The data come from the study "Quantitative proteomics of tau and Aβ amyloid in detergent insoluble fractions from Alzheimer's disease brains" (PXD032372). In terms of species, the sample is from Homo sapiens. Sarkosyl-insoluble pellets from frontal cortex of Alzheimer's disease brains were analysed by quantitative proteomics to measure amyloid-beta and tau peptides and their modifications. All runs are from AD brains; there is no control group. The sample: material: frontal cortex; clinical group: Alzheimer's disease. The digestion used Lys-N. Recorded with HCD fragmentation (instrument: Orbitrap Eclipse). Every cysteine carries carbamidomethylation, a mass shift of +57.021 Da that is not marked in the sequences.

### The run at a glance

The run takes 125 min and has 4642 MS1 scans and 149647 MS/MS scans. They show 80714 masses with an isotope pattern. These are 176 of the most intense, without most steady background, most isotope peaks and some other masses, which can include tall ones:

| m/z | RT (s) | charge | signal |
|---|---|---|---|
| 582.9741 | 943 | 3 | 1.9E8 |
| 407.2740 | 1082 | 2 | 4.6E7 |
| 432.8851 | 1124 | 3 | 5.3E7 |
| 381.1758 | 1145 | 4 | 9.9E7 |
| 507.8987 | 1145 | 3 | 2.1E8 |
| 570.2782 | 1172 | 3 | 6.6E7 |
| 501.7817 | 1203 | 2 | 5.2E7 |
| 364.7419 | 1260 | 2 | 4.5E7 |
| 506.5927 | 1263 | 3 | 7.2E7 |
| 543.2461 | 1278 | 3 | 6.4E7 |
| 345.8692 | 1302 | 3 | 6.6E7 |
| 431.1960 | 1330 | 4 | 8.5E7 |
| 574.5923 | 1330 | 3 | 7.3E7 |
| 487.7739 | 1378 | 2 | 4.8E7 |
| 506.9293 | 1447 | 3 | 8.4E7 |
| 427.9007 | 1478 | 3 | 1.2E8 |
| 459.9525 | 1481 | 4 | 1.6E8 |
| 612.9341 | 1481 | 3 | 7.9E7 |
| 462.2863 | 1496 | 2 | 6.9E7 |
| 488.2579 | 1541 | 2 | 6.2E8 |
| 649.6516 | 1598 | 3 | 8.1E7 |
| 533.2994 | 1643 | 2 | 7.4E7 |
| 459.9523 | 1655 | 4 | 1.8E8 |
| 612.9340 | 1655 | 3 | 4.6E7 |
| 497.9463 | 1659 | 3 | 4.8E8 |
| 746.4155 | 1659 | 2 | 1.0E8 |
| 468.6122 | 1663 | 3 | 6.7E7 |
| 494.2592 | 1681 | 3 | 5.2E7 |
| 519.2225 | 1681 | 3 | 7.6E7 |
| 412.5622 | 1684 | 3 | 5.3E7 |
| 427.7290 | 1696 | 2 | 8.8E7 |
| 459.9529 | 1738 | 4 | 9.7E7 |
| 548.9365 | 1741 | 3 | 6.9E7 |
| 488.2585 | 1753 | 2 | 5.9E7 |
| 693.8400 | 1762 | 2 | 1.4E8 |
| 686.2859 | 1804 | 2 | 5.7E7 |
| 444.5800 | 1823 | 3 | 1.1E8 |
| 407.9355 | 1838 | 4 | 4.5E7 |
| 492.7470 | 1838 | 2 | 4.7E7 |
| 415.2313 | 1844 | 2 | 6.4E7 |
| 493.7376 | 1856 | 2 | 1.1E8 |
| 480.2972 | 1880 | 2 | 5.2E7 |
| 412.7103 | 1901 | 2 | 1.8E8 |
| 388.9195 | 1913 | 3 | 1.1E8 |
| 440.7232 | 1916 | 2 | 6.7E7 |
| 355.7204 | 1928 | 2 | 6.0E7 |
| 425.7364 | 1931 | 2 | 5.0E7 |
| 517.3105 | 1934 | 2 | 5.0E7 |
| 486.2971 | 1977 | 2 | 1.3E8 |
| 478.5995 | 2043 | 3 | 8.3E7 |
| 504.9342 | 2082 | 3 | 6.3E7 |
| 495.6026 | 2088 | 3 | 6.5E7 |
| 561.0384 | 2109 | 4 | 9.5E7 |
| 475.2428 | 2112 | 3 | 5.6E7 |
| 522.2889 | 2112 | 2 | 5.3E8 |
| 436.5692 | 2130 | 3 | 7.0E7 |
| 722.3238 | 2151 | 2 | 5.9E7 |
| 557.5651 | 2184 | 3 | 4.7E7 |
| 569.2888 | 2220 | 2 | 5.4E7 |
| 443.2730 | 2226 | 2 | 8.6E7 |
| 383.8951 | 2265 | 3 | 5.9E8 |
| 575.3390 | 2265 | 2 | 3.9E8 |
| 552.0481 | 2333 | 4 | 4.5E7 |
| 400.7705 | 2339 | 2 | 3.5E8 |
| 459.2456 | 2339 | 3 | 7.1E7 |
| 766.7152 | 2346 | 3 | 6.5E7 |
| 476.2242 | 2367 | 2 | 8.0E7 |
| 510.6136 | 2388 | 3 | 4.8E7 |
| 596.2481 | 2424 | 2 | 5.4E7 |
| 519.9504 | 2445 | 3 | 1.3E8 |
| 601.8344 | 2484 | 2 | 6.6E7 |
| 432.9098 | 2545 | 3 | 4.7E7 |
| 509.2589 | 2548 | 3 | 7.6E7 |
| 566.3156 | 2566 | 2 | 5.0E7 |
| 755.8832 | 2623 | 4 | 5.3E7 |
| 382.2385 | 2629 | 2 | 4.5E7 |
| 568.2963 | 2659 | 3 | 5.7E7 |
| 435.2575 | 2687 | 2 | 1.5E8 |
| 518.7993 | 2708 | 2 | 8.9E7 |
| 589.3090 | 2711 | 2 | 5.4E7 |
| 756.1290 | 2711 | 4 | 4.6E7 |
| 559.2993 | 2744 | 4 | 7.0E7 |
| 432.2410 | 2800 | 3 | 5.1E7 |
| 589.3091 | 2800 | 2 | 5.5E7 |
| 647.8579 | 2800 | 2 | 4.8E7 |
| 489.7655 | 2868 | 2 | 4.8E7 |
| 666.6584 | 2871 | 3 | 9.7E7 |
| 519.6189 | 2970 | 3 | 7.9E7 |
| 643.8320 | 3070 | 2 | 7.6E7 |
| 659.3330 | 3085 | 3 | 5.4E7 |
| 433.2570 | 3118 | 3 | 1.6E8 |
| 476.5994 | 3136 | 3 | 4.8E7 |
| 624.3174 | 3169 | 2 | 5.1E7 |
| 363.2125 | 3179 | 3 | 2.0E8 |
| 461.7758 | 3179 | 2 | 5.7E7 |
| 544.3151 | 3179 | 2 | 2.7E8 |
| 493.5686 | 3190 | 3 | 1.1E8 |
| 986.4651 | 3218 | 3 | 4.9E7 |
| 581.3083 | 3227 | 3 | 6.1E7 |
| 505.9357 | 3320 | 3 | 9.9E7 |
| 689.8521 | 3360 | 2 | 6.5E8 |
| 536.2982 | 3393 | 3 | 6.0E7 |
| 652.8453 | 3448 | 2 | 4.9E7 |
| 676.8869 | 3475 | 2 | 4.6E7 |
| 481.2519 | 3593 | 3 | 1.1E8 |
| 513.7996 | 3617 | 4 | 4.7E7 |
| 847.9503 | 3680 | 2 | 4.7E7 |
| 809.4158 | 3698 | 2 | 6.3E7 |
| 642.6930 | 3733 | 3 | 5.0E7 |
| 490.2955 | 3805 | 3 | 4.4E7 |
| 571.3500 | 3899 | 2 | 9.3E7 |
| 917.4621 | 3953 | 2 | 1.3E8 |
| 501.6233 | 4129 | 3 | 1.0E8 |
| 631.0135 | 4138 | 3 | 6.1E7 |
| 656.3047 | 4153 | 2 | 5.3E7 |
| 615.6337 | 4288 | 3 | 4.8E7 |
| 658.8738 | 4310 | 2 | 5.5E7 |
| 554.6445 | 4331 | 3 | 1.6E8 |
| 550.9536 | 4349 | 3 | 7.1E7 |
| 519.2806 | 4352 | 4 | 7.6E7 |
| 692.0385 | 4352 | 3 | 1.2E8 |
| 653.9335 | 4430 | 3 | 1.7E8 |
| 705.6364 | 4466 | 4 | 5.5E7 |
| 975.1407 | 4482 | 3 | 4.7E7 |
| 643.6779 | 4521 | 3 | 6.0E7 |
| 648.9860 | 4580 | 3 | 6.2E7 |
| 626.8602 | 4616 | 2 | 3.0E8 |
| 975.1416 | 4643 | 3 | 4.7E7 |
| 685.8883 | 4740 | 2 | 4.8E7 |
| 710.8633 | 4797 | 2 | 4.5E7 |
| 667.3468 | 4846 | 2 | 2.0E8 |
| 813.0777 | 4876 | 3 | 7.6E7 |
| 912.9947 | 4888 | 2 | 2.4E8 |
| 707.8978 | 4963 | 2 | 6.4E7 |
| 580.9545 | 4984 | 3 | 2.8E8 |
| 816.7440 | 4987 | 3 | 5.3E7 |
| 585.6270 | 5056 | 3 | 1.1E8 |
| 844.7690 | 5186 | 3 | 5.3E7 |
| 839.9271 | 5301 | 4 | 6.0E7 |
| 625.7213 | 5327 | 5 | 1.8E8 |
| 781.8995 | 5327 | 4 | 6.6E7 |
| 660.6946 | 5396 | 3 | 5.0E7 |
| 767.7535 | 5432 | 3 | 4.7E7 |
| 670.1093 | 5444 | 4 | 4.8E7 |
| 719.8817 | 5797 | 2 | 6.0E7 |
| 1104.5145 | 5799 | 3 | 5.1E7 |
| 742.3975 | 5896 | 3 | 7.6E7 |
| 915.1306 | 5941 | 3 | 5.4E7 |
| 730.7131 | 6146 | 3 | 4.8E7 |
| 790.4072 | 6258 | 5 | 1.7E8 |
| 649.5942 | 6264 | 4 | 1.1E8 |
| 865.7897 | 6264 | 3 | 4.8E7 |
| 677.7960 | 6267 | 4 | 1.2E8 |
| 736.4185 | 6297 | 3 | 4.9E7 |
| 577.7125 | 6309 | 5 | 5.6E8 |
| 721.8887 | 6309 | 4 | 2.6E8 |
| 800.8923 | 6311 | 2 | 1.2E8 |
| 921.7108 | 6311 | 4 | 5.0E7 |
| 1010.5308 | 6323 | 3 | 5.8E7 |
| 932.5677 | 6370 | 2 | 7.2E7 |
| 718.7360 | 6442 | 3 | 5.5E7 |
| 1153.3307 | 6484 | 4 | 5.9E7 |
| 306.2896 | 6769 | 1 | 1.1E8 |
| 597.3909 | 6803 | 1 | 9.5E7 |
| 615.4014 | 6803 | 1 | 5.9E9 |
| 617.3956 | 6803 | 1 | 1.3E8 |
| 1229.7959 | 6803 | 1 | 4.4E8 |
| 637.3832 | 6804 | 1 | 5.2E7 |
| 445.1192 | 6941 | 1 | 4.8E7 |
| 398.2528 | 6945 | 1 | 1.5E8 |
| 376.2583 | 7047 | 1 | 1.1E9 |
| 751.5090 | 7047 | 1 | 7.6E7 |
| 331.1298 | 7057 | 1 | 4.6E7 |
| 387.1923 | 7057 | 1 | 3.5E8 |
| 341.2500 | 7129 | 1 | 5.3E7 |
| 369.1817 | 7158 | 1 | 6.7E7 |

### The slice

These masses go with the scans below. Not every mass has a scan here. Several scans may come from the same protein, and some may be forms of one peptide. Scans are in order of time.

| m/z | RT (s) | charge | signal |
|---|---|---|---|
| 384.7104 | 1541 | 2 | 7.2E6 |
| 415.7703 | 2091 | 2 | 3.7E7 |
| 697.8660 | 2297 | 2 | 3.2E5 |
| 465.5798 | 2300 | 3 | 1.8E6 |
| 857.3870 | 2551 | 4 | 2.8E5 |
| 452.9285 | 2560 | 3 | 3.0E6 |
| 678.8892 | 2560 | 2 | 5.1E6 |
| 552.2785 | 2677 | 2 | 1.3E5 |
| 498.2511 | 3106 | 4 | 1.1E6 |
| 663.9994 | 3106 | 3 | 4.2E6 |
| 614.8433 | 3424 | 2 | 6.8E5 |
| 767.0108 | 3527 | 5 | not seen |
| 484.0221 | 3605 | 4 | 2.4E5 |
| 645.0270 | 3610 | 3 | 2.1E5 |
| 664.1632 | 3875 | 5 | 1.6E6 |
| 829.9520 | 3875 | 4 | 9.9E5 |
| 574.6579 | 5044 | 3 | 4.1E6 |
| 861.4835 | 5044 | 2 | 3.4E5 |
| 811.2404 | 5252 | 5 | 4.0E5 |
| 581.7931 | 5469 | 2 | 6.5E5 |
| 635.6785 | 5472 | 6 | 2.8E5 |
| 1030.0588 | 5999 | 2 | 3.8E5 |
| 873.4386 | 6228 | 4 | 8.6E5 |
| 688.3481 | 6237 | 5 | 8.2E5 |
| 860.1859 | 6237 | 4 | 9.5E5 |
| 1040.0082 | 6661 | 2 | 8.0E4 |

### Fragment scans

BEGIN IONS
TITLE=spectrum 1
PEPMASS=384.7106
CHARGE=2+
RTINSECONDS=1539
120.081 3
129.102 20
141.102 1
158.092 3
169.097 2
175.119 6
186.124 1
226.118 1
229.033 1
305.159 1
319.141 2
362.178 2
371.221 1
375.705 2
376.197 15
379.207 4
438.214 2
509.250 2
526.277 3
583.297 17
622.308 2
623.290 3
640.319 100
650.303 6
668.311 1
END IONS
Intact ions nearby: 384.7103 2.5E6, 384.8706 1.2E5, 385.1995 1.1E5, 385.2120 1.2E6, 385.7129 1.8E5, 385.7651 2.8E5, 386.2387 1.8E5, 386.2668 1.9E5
Marked peaks:
y(1) +R 175.119
y(3) +GF 379.207
y(4) +F 526.277
y(5) +G 583.297
y(6) +G 640.319
b(2) +KG 186.124
y(1)-NH3 158.092
y(2)-NH3 305.159
y(3)-NH3 362.178
y(4)-NH3 509.250
y(6)-NH3 623.290
b(2)-NH3 169.097
b(3)-NH3 226.118
precursor-H2O(2+) 375.705
precursor-NH3(2+) 376.197
int GGFG 319.141
F immonium 120.081
Assignment: KGGFGFR (high)
Source protein: Eukaryotic translation initiation factor 4H (EIF4H, Q15056)

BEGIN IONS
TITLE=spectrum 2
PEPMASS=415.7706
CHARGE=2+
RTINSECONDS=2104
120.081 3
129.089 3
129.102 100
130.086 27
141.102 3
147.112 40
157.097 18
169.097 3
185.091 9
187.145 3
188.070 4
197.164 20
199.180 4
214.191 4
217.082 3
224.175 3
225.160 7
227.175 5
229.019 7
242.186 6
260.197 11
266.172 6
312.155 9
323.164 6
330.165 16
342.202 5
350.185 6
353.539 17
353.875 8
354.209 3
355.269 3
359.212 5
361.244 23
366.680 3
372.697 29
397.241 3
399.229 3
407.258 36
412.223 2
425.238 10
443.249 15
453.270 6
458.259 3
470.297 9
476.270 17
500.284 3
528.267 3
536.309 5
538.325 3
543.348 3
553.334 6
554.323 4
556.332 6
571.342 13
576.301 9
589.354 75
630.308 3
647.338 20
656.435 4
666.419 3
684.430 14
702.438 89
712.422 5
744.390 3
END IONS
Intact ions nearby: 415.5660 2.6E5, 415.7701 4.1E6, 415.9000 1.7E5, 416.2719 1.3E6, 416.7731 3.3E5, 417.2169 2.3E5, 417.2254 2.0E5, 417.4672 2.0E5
Marked peaks:
y(1) +K 147.112
y(2) +L 260.197
y(3) +T 361.244
y(4) +D 476.270
y(5) +L 589.354
y(6) +L 702.438
b(2) +KL 242.186
b(3) +L 355.269
b(4) +D 470.297
b(5) +T 571.342
b(6) +L 684.430
y(1)-H2O 129.102
y(1)-NH3 130.086
y(4)-H2O 458.259
b(2)-H2O 224.175
b(2)-NH3 225.160
b(4)-NH3 453.270
b(5)-H2O 553.334
b(5)-NH3 554.323
b(6)-H2O 666.419
a(2) 214.191
a(5) 543.348
a(6) 656.435
precursor-NH3(2+) 407.258
int LL-CO 199.180
int DT 217.082
int LL 227.175
int LDT-H2O 312.155
int LDT 330.165
int LLD 342.202
int LLDT 443.249
Assignment: KLLDTLK (fairly high)
Source protein: Syntaxin-binding protein 1 (STXBP1, P61764)

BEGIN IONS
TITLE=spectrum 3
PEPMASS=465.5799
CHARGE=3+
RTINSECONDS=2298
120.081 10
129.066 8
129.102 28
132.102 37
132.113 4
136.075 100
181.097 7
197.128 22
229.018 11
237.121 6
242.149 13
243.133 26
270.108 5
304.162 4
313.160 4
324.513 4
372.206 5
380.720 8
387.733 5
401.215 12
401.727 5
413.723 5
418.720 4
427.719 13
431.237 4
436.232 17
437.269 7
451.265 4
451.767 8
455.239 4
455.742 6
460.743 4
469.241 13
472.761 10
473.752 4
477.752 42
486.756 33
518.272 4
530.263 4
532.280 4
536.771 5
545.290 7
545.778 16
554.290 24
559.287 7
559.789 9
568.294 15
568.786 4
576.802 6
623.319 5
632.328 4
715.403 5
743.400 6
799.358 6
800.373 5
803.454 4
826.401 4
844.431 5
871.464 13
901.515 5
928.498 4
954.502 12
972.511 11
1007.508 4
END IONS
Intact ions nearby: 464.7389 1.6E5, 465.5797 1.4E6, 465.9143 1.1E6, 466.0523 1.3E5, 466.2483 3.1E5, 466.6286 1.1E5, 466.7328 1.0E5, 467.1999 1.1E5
Marked peaks:
y(1) +L 132.102
b(6) 743.400
b(6)(2+) 372.206
b(7) +Q 871.464
b(7)(2+) 436.232
b(8) +T 972.511
b(8)(2+) 486.756
b(9)(2+) +Y 568.294
b(10)(2+) +Q 632.328
y(2)-H2O 242.149
y(2)-NH3 243.133
b(7)-NH3(2+) 427.719
b(8)-H2O 954.502
b(8)-H2O(2+) 477.752
b(9)-H2O(2+) 559.287
b(10)-H2O(2+) 623.319
Y immonium 136.075
b(9)-H2O(2+) M+1 559.789
Assignment: KERISEQTYQL (high)
Source protein: Syntaxin-binding protein 1 (STXBP1, P61764)

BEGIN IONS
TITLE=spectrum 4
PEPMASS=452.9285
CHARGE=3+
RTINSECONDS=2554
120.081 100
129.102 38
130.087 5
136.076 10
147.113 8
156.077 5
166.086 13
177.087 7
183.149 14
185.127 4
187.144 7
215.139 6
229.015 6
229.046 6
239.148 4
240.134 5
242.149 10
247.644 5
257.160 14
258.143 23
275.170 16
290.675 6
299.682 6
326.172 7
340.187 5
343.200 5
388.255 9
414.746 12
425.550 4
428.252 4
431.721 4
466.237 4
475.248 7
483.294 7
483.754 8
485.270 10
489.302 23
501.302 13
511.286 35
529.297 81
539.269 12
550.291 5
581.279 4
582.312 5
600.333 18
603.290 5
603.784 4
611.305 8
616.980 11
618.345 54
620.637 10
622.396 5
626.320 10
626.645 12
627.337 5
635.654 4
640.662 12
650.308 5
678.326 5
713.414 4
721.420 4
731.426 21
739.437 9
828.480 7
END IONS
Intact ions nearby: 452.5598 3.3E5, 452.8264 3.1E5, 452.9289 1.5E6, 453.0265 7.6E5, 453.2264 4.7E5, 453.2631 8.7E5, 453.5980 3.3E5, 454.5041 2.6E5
Marked peaks:
y(1) +K 147.113
y(2) +Q 275.170
y(3) +I 388.255
y(4) +T 489.302
y(5) +E 618.345
y(6) +L 731.426
y(7) +P 828.480
y(7)(2+) 414.746
b(4) 428.252
b(5) +T 529.297
b(7) +PL 739.437
b(9)(2+) +ET 485.270
y(1)-H2O 129.102
y(1)-NH3 130.087
y(2)-H2O 257.160
y(2)-NH3 258.143
y(5)-H2O 600.333
y(6)-H2O 713.414
b(5)-H2O 511.286
b(7)-H2O 721.420
a(5) 501.302
int TI-CO 187.144
int TI 215.139
int IQ 242.149
int PLE 340.187
int TIQ 343.200
Assignment: KIEGTPLETIQK (high)
Source protein: NADH dehydrogenase [ubiquinone] 1 beta subcomplex subunit 3 (NDUFB3, O43676)

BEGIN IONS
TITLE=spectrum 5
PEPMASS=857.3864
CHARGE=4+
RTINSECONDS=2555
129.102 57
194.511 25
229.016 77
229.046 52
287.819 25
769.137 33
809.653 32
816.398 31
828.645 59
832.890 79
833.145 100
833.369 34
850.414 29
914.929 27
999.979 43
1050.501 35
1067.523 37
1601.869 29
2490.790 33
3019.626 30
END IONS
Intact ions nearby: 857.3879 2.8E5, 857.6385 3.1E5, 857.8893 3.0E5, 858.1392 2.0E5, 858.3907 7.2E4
Marked peaks: -
Assignment: not identified

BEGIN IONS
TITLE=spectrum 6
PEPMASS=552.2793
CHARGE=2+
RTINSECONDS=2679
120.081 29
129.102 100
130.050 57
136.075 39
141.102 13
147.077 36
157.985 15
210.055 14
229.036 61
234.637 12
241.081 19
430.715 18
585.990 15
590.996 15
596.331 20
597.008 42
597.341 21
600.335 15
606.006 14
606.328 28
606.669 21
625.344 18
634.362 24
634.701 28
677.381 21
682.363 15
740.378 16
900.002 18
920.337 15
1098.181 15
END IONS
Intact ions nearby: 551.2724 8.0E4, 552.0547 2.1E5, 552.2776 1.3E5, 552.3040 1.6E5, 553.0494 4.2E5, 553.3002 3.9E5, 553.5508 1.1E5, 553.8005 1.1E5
Marked peaks: -
Assignment: none found

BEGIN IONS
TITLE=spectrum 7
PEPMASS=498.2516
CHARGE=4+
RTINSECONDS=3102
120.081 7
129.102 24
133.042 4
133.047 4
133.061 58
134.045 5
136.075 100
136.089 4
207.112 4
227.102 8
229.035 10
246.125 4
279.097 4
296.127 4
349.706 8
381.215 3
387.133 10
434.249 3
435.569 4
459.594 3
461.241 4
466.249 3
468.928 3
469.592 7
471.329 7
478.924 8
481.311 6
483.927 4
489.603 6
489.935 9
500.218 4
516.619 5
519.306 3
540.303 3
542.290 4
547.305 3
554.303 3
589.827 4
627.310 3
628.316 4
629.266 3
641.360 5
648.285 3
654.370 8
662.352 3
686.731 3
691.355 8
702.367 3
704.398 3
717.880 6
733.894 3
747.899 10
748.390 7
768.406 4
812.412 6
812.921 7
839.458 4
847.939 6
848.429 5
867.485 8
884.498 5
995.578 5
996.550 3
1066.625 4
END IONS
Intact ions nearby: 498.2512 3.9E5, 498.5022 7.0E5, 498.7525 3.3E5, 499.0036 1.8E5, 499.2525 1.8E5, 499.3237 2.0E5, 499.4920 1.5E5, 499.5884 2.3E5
Marked peaks:
y(1) +N 133.061
y(2) +Y 296.127
b(5) 654.370
b(6) +N 768.406
b(7) +V 867.485
b(7)(2+) 434.249
b(8) +K 995.578
b(11)(2+) +PEC 691.355
b(11)(3+) 461.241
b(12)(2+) +L 747.899
b(13)(2+) +E 812.412
b(14)(2+) +A 847.939
y(2)-NH3 279.097
int PE 227.102
int PEC 387.133
int PECL 500.218
F immonium 120.081
C(cam) immonium 133.042
Y immonium 136.075
b(13)(2+) M+1 812.921
Assignment: KLQFHNVKPECLEAYN (high)
Source protein: Protein NipSnap homolog 2 (NIPSNAP2, O75323)

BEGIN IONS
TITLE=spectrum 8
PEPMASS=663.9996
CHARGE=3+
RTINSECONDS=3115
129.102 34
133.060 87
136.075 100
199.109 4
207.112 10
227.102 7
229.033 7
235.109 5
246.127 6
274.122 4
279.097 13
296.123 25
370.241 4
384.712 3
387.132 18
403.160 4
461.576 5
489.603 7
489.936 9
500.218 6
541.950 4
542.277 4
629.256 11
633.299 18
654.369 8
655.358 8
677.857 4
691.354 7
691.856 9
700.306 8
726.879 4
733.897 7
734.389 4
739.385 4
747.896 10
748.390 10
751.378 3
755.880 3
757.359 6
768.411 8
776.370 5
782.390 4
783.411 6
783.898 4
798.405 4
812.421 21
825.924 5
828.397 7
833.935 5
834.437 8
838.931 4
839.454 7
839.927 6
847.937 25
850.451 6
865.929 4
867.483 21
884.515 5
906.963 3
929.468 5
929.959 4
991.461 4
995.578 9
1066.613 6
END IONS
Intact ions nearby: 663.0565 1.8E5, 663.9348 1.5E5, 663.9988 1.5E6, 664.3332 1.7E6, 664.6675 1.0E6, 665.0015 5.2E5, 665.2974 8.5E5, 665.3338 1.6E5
The same neutral mass as scan 7, at another charge and at about the same time. Shared peaks include scan 7's b(7), b(8), b(11)(2+), b(12)(2+), b(13)(2+), b(14)(2+), y(1) and y(2).
Marked peaks:
y(1) +N 133.060
y(2) +Y 296.123
b(3) +KLQ 370.241
b(5) +FH 654.369
b(6) +N 768.411
b(6)(2+) 384.712
b(7) +V 867.483
b(8) +K 995.578
b(11)(2+) +PEC 691.354
b(12)(2+) +L 747.896
b(13)(2+) +E 812.421
b(14)(2+) +A 847.937
b(15)(2+) +Y 929.468
y(2)-NH3 279.097
b(7)-NH3 850.451
b(12)-NH3(2+) 739.385
b(14)-H2O(2+) 838.931
int PE-CO 199.109
int AY-CO 207.112
int PE 227.102
int AY 235.109
int CL-CO 246.127
int CL 274.122
int PEC 387.132
int PECL 500.218
int PECLE 629.256
Y immonium 136.075
b(11)(2+) M+1 691.856
Assignment: KLQFHNVKPECLEAYN (high)
Source protein: Protein NipSnap homolog 2 (NIPSNAP2, O75323)

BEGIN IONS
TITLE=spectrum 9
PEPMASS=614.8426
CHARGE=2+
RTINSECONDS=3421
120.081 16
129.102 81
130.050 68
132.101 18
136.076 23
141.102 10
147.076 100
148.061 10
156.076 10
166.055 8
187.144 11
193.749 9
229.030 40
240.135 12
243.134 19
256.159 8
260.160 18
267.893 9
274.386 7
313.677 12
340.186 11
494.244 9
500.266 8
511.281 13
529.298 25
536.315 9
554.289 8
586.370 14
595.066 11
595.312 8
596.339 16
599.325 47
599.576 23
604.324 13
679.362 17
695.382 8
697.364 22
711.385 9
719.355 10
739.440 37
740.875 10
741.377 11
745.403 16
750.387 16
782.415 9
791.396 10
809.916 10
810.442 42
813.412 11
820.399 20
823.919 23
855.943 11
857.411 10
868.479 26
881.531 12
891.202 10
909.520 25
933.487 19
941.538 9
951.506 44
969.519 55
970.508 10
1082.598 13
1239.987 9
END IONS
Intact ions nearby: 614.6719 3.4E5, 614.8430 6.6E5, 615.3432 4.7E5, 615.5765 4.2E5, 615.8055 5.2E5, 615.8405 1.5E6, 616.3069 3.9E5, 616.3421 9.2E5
Relative to scan 4, this peptide measures about 128.09 Da lighter. Recurring here: scan 4's b(5) and b(7). Moved by the same mass: scan 4's y(2) to 147.076 (y(1) here), y(3) to 260.160 (y(2) here).
Marked peaks:
y(1) +Q 147.076
y(2) +I 260.160
b(5) 529.298
b(6)(2+) +P 313.677
b(7) +L 739.440
b(8) +E 868.479
b(9) +T 969.519
b(10) +I 1082.598
y(1)-NH3 130.050
y(2)-NH3 243.134
b(5)-H2O 511.281
b(9)-H2O 951.506
int PLE 340.186
Assignment: KIEGTPLETIQ (high)
Source protein: NADH dehydrogenase [ubiquinone] 1 beta subcomplex subunit 3 (NDUFB3, O43676)

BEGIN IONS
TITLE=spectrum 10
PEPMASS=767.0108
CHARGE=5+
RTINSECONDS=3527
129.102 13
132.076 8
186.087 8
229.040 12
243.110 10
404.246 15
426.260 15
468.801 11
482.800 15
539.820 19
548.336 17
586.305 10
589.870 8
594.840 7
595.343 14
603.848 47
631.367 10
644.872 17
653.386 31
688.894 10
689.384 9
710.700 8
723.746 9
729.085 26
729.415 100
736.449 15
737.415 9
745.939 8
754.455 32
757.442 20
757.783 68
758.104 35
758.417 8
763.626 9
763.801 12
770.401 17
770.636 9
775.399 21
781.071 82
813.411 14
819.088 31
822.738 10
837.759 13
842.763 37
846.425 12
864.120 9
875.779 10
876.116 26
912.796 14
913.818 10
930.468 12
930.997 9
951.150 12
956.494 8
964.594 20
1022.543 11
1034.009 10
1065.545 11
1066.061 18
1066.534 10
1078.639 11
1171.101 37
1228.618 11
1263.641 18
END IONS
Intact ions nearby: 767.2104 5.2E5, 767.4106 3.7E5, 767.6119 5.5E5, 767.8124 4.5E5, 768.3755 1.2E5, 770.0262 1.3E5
Marked peaks:
y(19)(2+) 1065.545
y(19)(3+) 710.700
y(21)(2+) +PN 1171.101
y(21)(3+) 781.071
y(22)(3+) +N 819.088
y(23)(2+) +A 1263.641
y(23)(3+) 842.763
y(24)(3+) +V 875.779
y(26)(3+) +NQ 956.494
b(7) 754.455
b(8)(2+) +P 426.260
b(9) +L 964.594
b(9)(2+) 482.800
b(10) +N 1078.639
b(10)(2+) 539.820
b(11)(2+) +Q 603.848
b(12)(2+) +V 653.386
b(13)(2+) +A 688.894
b(14)(2+) +N 745.939
b(7)-H2O 736.449
b(11)-H2O(2+) 594.840
b(11)-NH3(2+) 595.343
b(12)-NH3(2+) 644.872
b(14)-NH3(2+) 737.415
int AN 186.087
int NQ 243.110
y(24)(3+) M+1 876.116
Assignment: KPRTVATPLNQVANPNSAIFGGARPREEVVQKEQE (fairly high)
Source protein: Eukaryotic translation initiation factor 4H (EIF4H, Q15056)

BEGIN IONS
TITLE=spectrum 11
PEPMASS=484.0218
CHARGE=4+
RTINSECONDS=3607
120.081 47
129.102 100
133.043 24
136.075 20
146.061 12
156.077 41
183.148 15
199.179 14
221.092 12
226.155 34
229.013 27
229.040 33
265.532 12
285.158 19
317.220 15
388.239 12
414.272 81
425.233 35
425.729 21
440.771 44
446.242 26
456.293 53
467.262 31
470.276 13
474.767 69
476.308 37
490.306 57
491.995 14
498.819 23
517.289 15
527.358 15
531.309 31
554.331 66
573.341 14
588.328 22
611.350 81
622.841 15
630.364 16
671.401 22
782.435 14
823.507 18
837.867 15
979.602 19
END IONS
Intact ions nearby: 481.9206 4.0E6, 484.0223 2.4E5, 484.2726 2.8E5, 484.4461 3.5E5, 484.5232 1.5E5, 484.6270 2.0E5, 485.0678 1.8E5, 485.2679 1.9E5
Marked peaks:
y(3) +KGL 317.220
y(4) +P 414.272
y(5) +I 527.358
b(7)(2+) 425.233
b(8)(2+) +V 474.767
b(9)(2+) +I 531.309
b(10)(2+) +N 588.328
b(4)-H2O 467.262
C(cam) immonium 133.043
Assignment: KIQDHQVVINCAIPKGL (fairly high)
Source protein: Protein enabled homolog (ENAH, Q8N8S7)

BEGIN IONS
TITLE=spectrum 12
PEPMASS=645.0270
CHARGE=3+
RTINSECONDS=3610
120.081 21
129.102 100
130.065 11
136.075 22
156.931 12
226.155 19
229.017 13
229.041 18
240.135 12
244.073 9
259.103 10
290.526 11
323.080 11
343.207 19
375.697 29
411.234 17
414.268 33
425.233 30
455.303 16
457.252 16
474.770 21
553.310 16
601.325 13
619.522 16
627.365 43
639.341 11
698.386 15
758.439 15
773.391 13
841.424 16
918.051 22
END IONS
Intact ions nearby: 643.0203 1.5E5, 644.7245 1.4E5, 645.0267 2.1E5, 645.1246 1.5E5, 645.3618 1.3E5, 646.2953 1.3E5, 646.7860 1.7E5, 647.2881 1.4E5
Same neutral mass as scan 11, at another charge and at about the same time. Recurring here: scan 11's b(7)(2+), b(8)(2+) and y(4).
Marked peaks:
y(4) 414.268
b(6)(2+) 375.697
b(7)(2+) +V 425.233
b(8)(2+) +V 474.770
precursor-NH3(3+) 639.341
Assignment: KIQDHQVVINCAIPKGL (fairly high)
Source protein: Protein enabled homolog (ENAH, Q8N8S7)

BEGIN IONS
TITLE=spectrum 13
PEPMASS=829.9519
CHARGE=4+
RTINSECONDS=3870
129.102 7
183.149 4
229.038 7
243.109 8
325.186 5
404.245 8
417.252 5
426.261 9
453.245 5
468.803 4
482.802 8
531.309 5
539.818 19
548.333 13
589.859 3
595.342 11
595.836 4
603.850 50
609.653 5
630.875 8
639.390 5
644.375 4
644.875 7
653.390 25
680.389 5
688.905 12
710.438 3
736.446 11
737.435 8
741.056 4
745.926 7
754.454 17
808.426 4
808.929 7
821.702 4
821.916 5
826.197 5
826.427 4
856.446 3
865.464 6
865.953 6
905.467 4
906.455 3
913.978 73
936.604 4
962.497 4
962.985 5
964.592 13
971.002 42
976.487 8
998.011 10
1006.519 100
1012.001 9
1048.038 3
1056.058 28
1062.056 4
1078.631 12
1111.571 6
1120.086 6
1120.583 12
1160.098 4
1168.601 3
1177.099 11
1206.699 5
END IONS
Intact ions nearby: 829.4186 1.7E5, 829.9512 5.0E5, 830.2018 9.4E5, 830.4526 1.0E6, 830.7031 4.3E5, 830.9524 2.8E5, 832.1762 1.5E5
Relative to scan 10, the neutral mass is about 514.24 Da lighter. Recurring here: scan 10's b(9), b(9)(2+), b(10), b(10)(2+), b(11)(2+), b(12)(2+), b(13)(2+) and b(14)(2+). Shifted by that mass, divided by the ion's charge: that scan's y(19)(2+) to 808.426 (y(15)(2+) here), y(21)(2+) to 913.978 (y(17)(2+) here), y(21)(3+) to 609.653 (y(17)(3+) here), y(23)(2+) to 1006.519 (y(19)(2+) here).
Marked peaks:
y(7) 856.446
y(15)(2+) 808.426
y(16)(2+) +N 865.464
y(17)(2+) +P 913.978
y(17)(3+) 609.653
y(18)(2+) +N 971.002
y(19)(2+) +A 1006.519
y(20)(2+) +V 1056.058
y(21)(2+) +Q 1120.086
y(22)(2+) +N 1177.099
b(7) 754.454
b(8)(2+) +P 426.261
b(9) +L 964.592
b(9)(2+) 482.802
b(10) +N 1078.631
b(10)(2+) 539.818
b(11) +Q 1206.699
b(11)(2+) 603.850
b(12)(2+) +V 653.390
b(13)(2+) +A 688.905
b(14)(2+) +N 745.926
y(17)-NH3(2+) 905.467
y(18)-NH3(2+) 962.497
y(19)-NH3(2+) 998.011
y(21)-NH3(2+) 1111.571
y(22)-NH3(2+) 1168.601
b(7)-H2O 736.446
b(7)-NH3 737.435
b(8)-H2O(2+) 417.252
b(10)-NH3(2+) 531.309
b(11)-NH3(2+) 595.342
b(12)-H2O(2+) 644.375
b(12)-NH3(2+) 644.875
b(13)-NH3(2+) 680.389
a(9) 936.604
int NQ 243.109
int PLN 325.186
int PLNQ 453.245
y(21)(2+) M+1 1120.583
Assignment: KPRTVATPLNQVANPNSAIFGGARPREEVVQ (fairly high)
Source protein: Eukaryotic translation initiation factor 4H (EIF4H, Q15056)

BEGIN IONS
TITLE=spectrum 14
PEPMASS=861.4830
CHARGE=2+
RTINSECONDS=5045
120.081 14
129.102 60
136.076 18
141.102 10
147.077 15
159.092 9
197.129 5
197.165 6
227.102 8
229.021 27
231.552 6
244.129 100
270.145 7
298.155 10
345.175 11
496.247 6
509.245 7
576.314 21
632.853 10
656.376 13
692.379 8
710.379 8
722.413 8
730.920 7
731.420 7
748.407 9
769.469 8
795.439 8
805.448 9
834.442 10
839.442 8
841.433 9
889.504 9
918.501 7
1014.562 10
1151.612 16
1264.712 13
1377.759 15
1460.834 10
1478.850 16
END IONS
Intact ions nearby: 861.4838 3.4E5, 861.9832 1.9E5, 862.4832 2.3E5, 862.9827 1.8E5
Marked peaks:
y(1) +Q 147.077
y(2) +P 244.129
y(3) +T 345.175
b(5) 656.376
b(6) +I 769.469
b(9) +GST 1014.562
b(10) +H 1151.612
b(10)(2+) 576.314
b(11) +I 1264.712
b(11)(2+) 632.853
b(13) +LT 1478.850
y(2)-NH3 227.102
b(2)-NH3 298.155
b(13)-H2O 1460.834
b(13)-H2O(2+) 730.920
b(13)-NH3(2+) 731.420
W immonium 159.092
Assignment: KWEVLIGSTHILTPQ (high)
Source protein: Syntaxin-binding protein 1 (STXBP1, P61764)

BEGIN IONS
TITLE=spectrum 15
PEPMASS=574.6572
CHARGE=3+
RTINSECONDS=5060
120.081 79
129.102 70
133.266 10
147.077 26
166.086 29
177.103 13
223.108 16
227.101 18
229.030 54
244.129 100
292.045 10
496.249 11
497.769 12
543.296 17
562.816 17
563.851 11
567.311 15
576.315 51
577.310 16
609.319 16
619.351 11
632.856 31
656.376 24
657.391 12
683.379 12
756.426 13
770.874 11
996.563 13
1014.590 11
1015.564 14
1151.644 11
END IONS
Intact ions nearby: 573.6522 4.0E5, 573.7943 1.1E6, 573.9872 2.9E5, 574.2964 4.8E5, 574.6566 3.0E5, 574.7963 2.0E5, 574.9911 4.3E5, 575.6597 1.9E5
The same neutral mass as scan 14, at another charge and at about the same time. The peaks in common include scan 14's b(5), b(10)(2+), b(11)(2+), y(1) and y(2).
Marked peaks:
y(1) +Q 147.077
y(2) +P 244.129
b(4) 543.296
b(5) +L 656.376
b(10)(2+) 576.315
b(11)(2+) +I 632.856
y(2)-NH3 227.101
b(9)-H2O 996.563
b(10)-H2O(2+) 567.311
Assignment: KWEVLIGSTHILTPQ (fairly high)
Source protein: Syntaxin-binding protein 1 (STXBP1, P61764)

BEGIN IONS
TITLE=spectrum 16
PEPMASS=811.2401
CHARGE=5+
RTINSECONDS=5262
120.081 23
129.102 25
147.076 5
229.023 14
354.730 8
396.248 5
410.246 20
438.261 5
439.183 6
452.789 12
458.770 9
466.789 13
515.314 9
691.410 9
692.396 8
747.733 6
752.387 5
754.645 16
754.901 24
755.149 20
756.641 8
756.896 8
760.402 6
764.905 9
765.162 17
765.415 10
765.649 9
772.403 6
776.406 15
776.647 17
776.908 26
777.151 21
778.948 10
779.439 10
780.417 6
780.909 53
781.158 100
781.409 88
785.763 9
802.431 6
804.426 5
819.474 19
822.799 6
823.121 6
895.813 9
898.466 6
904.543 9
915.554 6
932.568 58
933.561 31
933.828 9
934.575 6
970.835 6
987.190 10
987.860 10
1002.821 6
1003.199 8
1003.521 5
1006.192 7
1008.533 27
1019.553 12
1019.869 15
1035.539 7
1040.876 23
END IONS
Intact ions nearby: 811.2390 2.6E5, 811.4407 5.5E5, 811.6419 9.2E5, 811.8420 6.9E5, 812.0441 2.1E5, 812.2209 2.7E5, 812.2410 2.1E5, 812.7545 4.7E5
Marked peaks:
y(7)(2+) 438.261
y(14)(2+) 778.948
y(22)(3+) 822.799
y(27)(3+) 1008.533
y(28)(3+) +P 1040.876
b(7) 819.474
b(7)(2+) 410.246
b(8) +I 932.568
b(8)(2+) 466.789
b(9)(2+) +P 515.314
b(27)(3+) 987.860
y(12)-NH3(2+) 692.396
b(8)-NH3 915.554
int PPED 439.183
Assignment: KLIQHAQIPPEDSEIITNM(+15.99)AHLGVPIVTDSTLRRRS (low)
Source protein: Syntaxin-binding protein 1 (STXBP1, P61764), if the peptide is right

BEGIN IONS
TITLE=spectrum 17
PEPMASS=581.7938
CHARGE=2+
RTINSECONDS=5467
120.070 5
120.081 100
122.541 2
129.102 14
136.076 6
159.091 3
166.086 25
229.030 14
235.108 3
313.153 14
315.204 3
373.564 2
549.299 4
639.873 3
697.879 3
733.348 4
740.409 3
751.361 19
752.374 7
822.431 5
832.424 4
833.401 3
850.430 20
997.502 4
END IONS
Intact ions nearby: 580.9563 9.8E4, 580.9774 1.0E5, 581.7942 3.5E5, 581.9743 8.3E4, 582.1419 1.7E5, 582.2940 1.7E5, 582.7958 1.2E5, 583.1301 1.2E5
Marked peaks:
y(1) +F 166.086
y(2) +F 313.153
b(3) +KSV 315.204
b(5) +SF 549.299
b(7) +SD 751.361
b(8) +V 850.430
b(9) +F 997.502
b(7)-H2O 733.348
b(8)-H2O 832.424
b(8)-NH3 833.401
a(8) 822.431
int SF 235.108
F immonium 120.081
Assignment: KSVSFSDVFF (high)
Source protein: NADH dehydrogenase [ubiquinone] 1 beta subcomplex subunit 3 (NDUFB3, O43676)

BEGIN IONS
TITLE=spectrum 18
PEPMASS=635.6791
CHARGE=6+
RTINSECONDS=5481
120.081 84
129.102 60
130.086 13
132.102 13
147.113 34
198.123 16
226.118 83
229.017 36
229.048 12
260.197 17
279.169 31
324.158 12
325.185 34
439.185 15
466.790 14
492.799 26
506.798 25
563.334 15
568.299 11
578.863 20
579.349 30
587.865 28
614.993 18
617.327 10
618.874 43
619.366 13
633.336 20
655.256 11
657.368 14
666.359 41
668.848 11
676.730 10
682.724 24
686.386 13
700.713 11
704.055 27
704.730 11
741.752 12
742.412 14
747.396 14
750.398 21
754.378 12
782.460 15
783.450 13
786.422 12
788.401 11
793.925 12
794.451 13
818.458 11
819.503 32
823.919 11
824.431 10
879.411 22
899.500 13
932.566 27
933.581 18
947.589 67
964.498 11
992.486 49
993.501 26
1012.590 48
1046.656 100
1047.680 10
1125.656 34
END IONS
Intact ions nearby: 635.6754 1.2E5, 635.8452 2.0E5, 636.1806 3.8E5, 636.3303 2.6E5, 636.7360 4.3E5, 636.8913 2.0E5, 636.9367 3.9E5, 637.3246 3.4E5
Marked peaks:
y(6) 747.396
y(12)(2+) 657.368
y(14)(2+) +HL 782.460
y(18)(3+) 666.359
y(19)(3+) +I 704.055
y(20)(3+) +I 741.752
b(8) 932.566
b(8)(2+) 466.790
b(14)(2+) 793.925
b(9)-NH3 1012.590
b(9)-NH3(2+) 506.798
b(11)-H2O(2+) 619.366
Assignment: KLIQHAQIPPEDSEIITNM(+15.99)AHLGVPIVTDSTLRR (low)
Source protein: Syntaxin-binding protein 1 (STXBP1, P61764), if the peptide is right

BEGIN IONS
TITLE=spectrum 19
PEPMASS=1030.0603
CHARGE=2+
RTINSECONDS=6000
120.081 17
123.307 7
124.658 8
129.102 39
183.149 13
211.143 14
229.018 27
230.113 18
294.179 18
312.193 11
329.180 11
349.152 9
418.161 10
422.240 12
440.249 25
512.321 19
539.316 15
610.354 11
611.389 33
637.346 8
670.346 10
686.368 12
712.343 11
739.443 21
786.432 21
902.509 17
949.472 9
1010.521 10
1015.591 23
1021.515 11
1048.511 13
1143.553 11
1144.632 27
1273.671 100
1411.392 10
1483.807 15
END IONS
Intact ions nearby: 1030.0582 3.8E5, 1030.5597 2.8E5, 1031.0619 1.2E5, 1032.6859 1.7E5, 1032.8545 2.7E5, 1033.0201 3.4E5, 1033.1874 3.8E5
Marked peaks:
y(8) 786.432
b(5) 512.321
b(6) +V 611.389
b(7) +Q 739.443
b(8) +Y 902.509
b(9) +L 1015.591
b(10) +E 1144.632
b(11) +E 1273.671
b(11)(2+) 637.346
b(13) +PL 1483.807
y(3)-H2O 230.113
y(4)-H2O 329.180
int PL-CO 183.149
int PL 211.143
int PLT-H2O 294.179
int PLT 312.193
int PLTQ 440.249
int PLTQV 539.316
int PLTQVA 610.354
Assignment: KAQALVQYLEEPLTQVAAS (fairly high)
Source protein: Ragulator complex protein LAMTOR2 (LAMTOR2, Q9Y2Q5)

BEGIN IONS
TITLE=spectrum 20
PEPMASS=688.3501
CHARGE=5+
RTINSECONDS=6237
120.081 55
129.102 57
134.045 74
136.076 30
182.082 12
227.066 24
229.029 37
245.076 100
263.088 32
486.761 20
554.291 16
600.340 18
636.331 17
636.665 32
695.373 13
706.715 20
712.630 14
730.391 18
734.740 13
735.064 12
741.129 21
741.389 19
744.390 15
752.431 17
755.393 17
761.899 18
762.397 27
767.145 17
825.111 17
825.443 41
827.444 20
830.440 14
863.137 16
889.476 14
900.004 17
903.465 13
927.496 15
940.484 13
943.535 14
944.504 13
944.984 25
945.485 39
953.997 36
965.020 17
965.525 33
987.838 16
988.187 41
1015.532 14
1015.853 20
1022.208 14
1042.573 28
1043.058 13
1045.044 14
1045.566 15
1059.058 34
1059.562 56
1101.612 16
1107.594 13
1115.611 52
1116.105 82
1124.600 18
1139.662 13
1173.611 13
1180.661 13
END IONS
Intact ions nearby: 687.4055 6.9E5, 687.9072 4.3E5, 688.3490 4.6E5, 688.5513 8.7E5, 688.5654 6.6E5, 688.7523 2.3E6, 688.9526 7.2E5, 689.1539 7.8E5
Marked peaks:
y(1) +D 134.045
y(2) +E 263.088
b(8)(2+) 486.761
b(14)(2+) 903.465
b(15)(2+) +T 953.997
b(15)(3+) 636.331
b(17)(2+) +PI 1059.058
b(18)(2+) +I 1115.611
b(20)(3+) +KD 825.111
b(24)(3+) 987.838
y(2)-H2O 245.076
b(15)-H2O(2+) 944.984
b(15)-NH3(2+) 945.485
Y immonium 136.076
b(15)(3+) M+1 636.665
b(20)(3+) M+1 825.443
b(17)(2+) M+1 1059.562
b(18)(2+) M+1 1116.105
Assignment: KERISEQTYQLSRWTPIIKDIMEDTIED (fairly high)
Source protein: Syntaxin-binding protein 1 (STXBP1, P61764)

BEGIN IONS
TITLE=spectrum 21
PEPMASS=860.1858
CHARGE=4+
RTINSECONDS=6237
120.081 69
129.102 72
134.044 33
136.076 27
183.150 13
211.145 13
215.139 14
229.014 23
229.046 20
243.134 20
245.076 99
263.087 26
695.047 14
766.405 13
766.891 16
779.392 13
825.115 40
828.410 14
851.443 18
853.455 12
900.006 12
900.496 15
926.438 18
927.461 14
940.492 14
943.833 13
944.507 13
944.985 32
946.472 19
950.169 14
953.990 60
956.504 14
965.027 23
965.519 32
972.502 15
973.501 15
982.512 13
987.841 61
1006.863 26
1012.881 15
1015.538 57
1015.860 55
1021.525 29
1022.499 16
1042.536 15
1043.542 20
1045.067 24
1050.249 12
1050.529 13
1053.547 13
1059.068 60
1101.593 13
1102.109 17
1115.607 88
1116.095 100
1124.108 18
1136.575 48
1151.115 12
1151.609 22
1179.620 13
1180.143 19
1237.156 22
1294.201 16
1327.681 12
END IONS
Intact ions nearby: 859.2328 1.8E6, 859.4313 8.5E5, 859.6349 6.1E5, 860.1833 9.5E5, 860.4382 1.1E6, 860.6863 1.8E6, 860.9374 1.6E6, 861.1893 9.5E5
Same neutral mass as scan 20, at another charge and at about the same time. Recurring here: that scan's b(15)(2+), b(17)(2+), b(18)(2+), b(20)(3+), b(24)(3+), y(1) and y(2).
Marked peaks:
y(1) +D 134.044
y(2) +E 263.087
b(8) 972.502
b(15)(2+) 953.990
b(17)(2+) +PI 1059.068
b(18)(2+) +I 1115.607
b(20)(2+) +KD 1237.156
b(20)(3+) 825.115
b(24)(3+) 987.841
b(25)(3+) +T 1021.525
y(2)-H2O 245.076
y(17)-H2O(2+) 1022.499
b(7)-H2O 853.455
b(15)-H2O(2+) 944.985
b(17)-NH3(2+) 1050.529
Y immonium 136.076
b(8) M+1 973.501
Assignment: KERISEQTYQLSRWTPIIKDIMEDTIED (fairly high)
Source protein: Syntaxin-binding protein 1 (STXBP1, P61764)

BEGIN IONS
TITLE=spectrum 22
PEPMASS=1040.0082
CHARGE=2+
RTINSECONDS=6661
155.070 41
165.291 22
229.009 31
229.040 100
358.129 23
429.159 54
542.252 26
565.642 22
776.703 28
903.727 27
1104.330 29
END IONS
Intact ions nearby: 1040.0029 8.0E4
Marked peaks:
b(3) +(+42.01)-ADE 358.129
b(4) +A 429.159
b(5) +L 542.252
Assignment: (+42.01)-ADEALFLLLHNEM(+15.99)VSGVY (low)
Source protein: Trafficking protein particle complex subunit 6B (TRAPPC6B, Q86SZ2), if the peptide is right

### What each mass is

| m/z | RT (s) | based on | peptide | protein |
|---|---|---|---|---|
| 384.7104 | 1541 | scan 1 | KGGFGFR | EIF4H |
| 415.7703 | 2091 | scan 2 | KLLDTLK | STXBP1 |
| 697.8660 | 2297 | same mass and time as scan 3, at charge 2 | KERISEQTYQL | STXBP1 |
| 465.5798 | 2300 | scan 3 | KERISEQTYQL | STXBP1 |
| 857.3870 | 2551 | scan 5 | not assigned | - |
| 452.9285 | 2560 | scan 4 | KIEGTPLETIQK | NDUFB3 |
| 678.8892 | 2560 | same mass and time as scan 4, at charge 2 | KIEGTPLETIQK | NDUFB3 |
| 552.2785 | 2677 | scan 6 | not assigned | - |
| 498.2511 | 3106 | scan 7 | KLQFHNVKPECLEAYN | NIPSNAP2 |
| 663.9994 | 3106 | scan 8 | KLQFHNVKPECLEAYN | NIPSNAP2 |
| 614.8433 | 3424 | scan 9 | KIEGTPLETIQ | NDUFB3 |
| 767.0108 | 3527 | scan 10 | KPRTVATPLNQVANPNSAIFGGARPREEVVQKEQE | EIF4H |
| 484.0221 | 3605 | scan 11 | KIQDHQVVINCAIPKGL | ENAH |
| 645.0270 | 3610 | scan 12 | KIQDHQVVINCAIPKGL | ENAH |
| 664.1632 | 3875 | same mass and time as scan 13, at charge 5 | KPRTVATPLNQVANPNSAIFGGARPREEVVQ | EIF4H |
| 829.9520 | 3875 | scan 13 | KPRTVATPLNQVANPNSAIFGGARPREEVVQ | EIF4H |
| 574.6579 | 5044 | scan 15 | KWEVLIGSTHILTPQ | STXBP1 |
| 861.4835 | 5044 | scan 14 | KWEVLIGSTHILTPQ | STXBP1 |
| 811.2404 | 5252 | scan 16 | KLIQHAQIPPEDSEIITNM(+15.99)AHLGVPIVTDSTLRRRS (uncertain) | STXBP1, if the peptide is right |
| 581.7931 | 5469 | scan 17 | KSVSFSDVFF | NDUFB3 |
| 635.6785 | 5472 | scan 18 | KLIQHAQIPPEDSEIITNM(+15.99)AHLGVPIVTDSTLRR (uncertain) | STXBP1, if the peptide is right |
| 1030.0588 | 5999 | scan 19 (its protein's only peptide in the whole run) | KAQALVQYLEEPLTQVAAS | LAMTOR2 (rests on one peptide) |
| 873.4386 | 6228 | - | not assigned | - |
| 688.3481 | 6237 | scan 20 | KERISEQTYQLSRWTPIIKDIMEDTIED | STXBP1 |
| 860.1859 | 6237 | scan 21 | KERISEQTYQLSRWTPIIKDIMEDTIED | STXBP1 |
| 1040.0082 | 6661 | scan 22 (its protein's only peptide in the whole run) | (+42.01)-ADEALFLLLHNEM(+15.99)VSGVY (uncertain) | TRAPPC6B, if the peptide is right (rests on one peptide) |

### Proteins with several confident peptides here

- Scans 1, 10 and 13: 3 peptides of Eukaryotic translation initiation factor 4H (EIF4H, Q15056). These scans cover residues 123-129 and 214-248 of its 248 residues.
- Scans 2, 3, 14, 15, 20 and 21: 4 peptides of Syntaxin-binding protein 1 (STXBP1, P61764). These scans cover residues 465-492 and 562-583 of its 594 residues. Scans 16 and 18 may belong here too.
- Scans 4, 9 and 17: 3 peptides of NADH dehydrogenase [ubiquinone] 1 beta subcomplex subunit 3 (NDUFB3, O43676). These scans cover residues 23-34 and 59-68 of its 98 residues.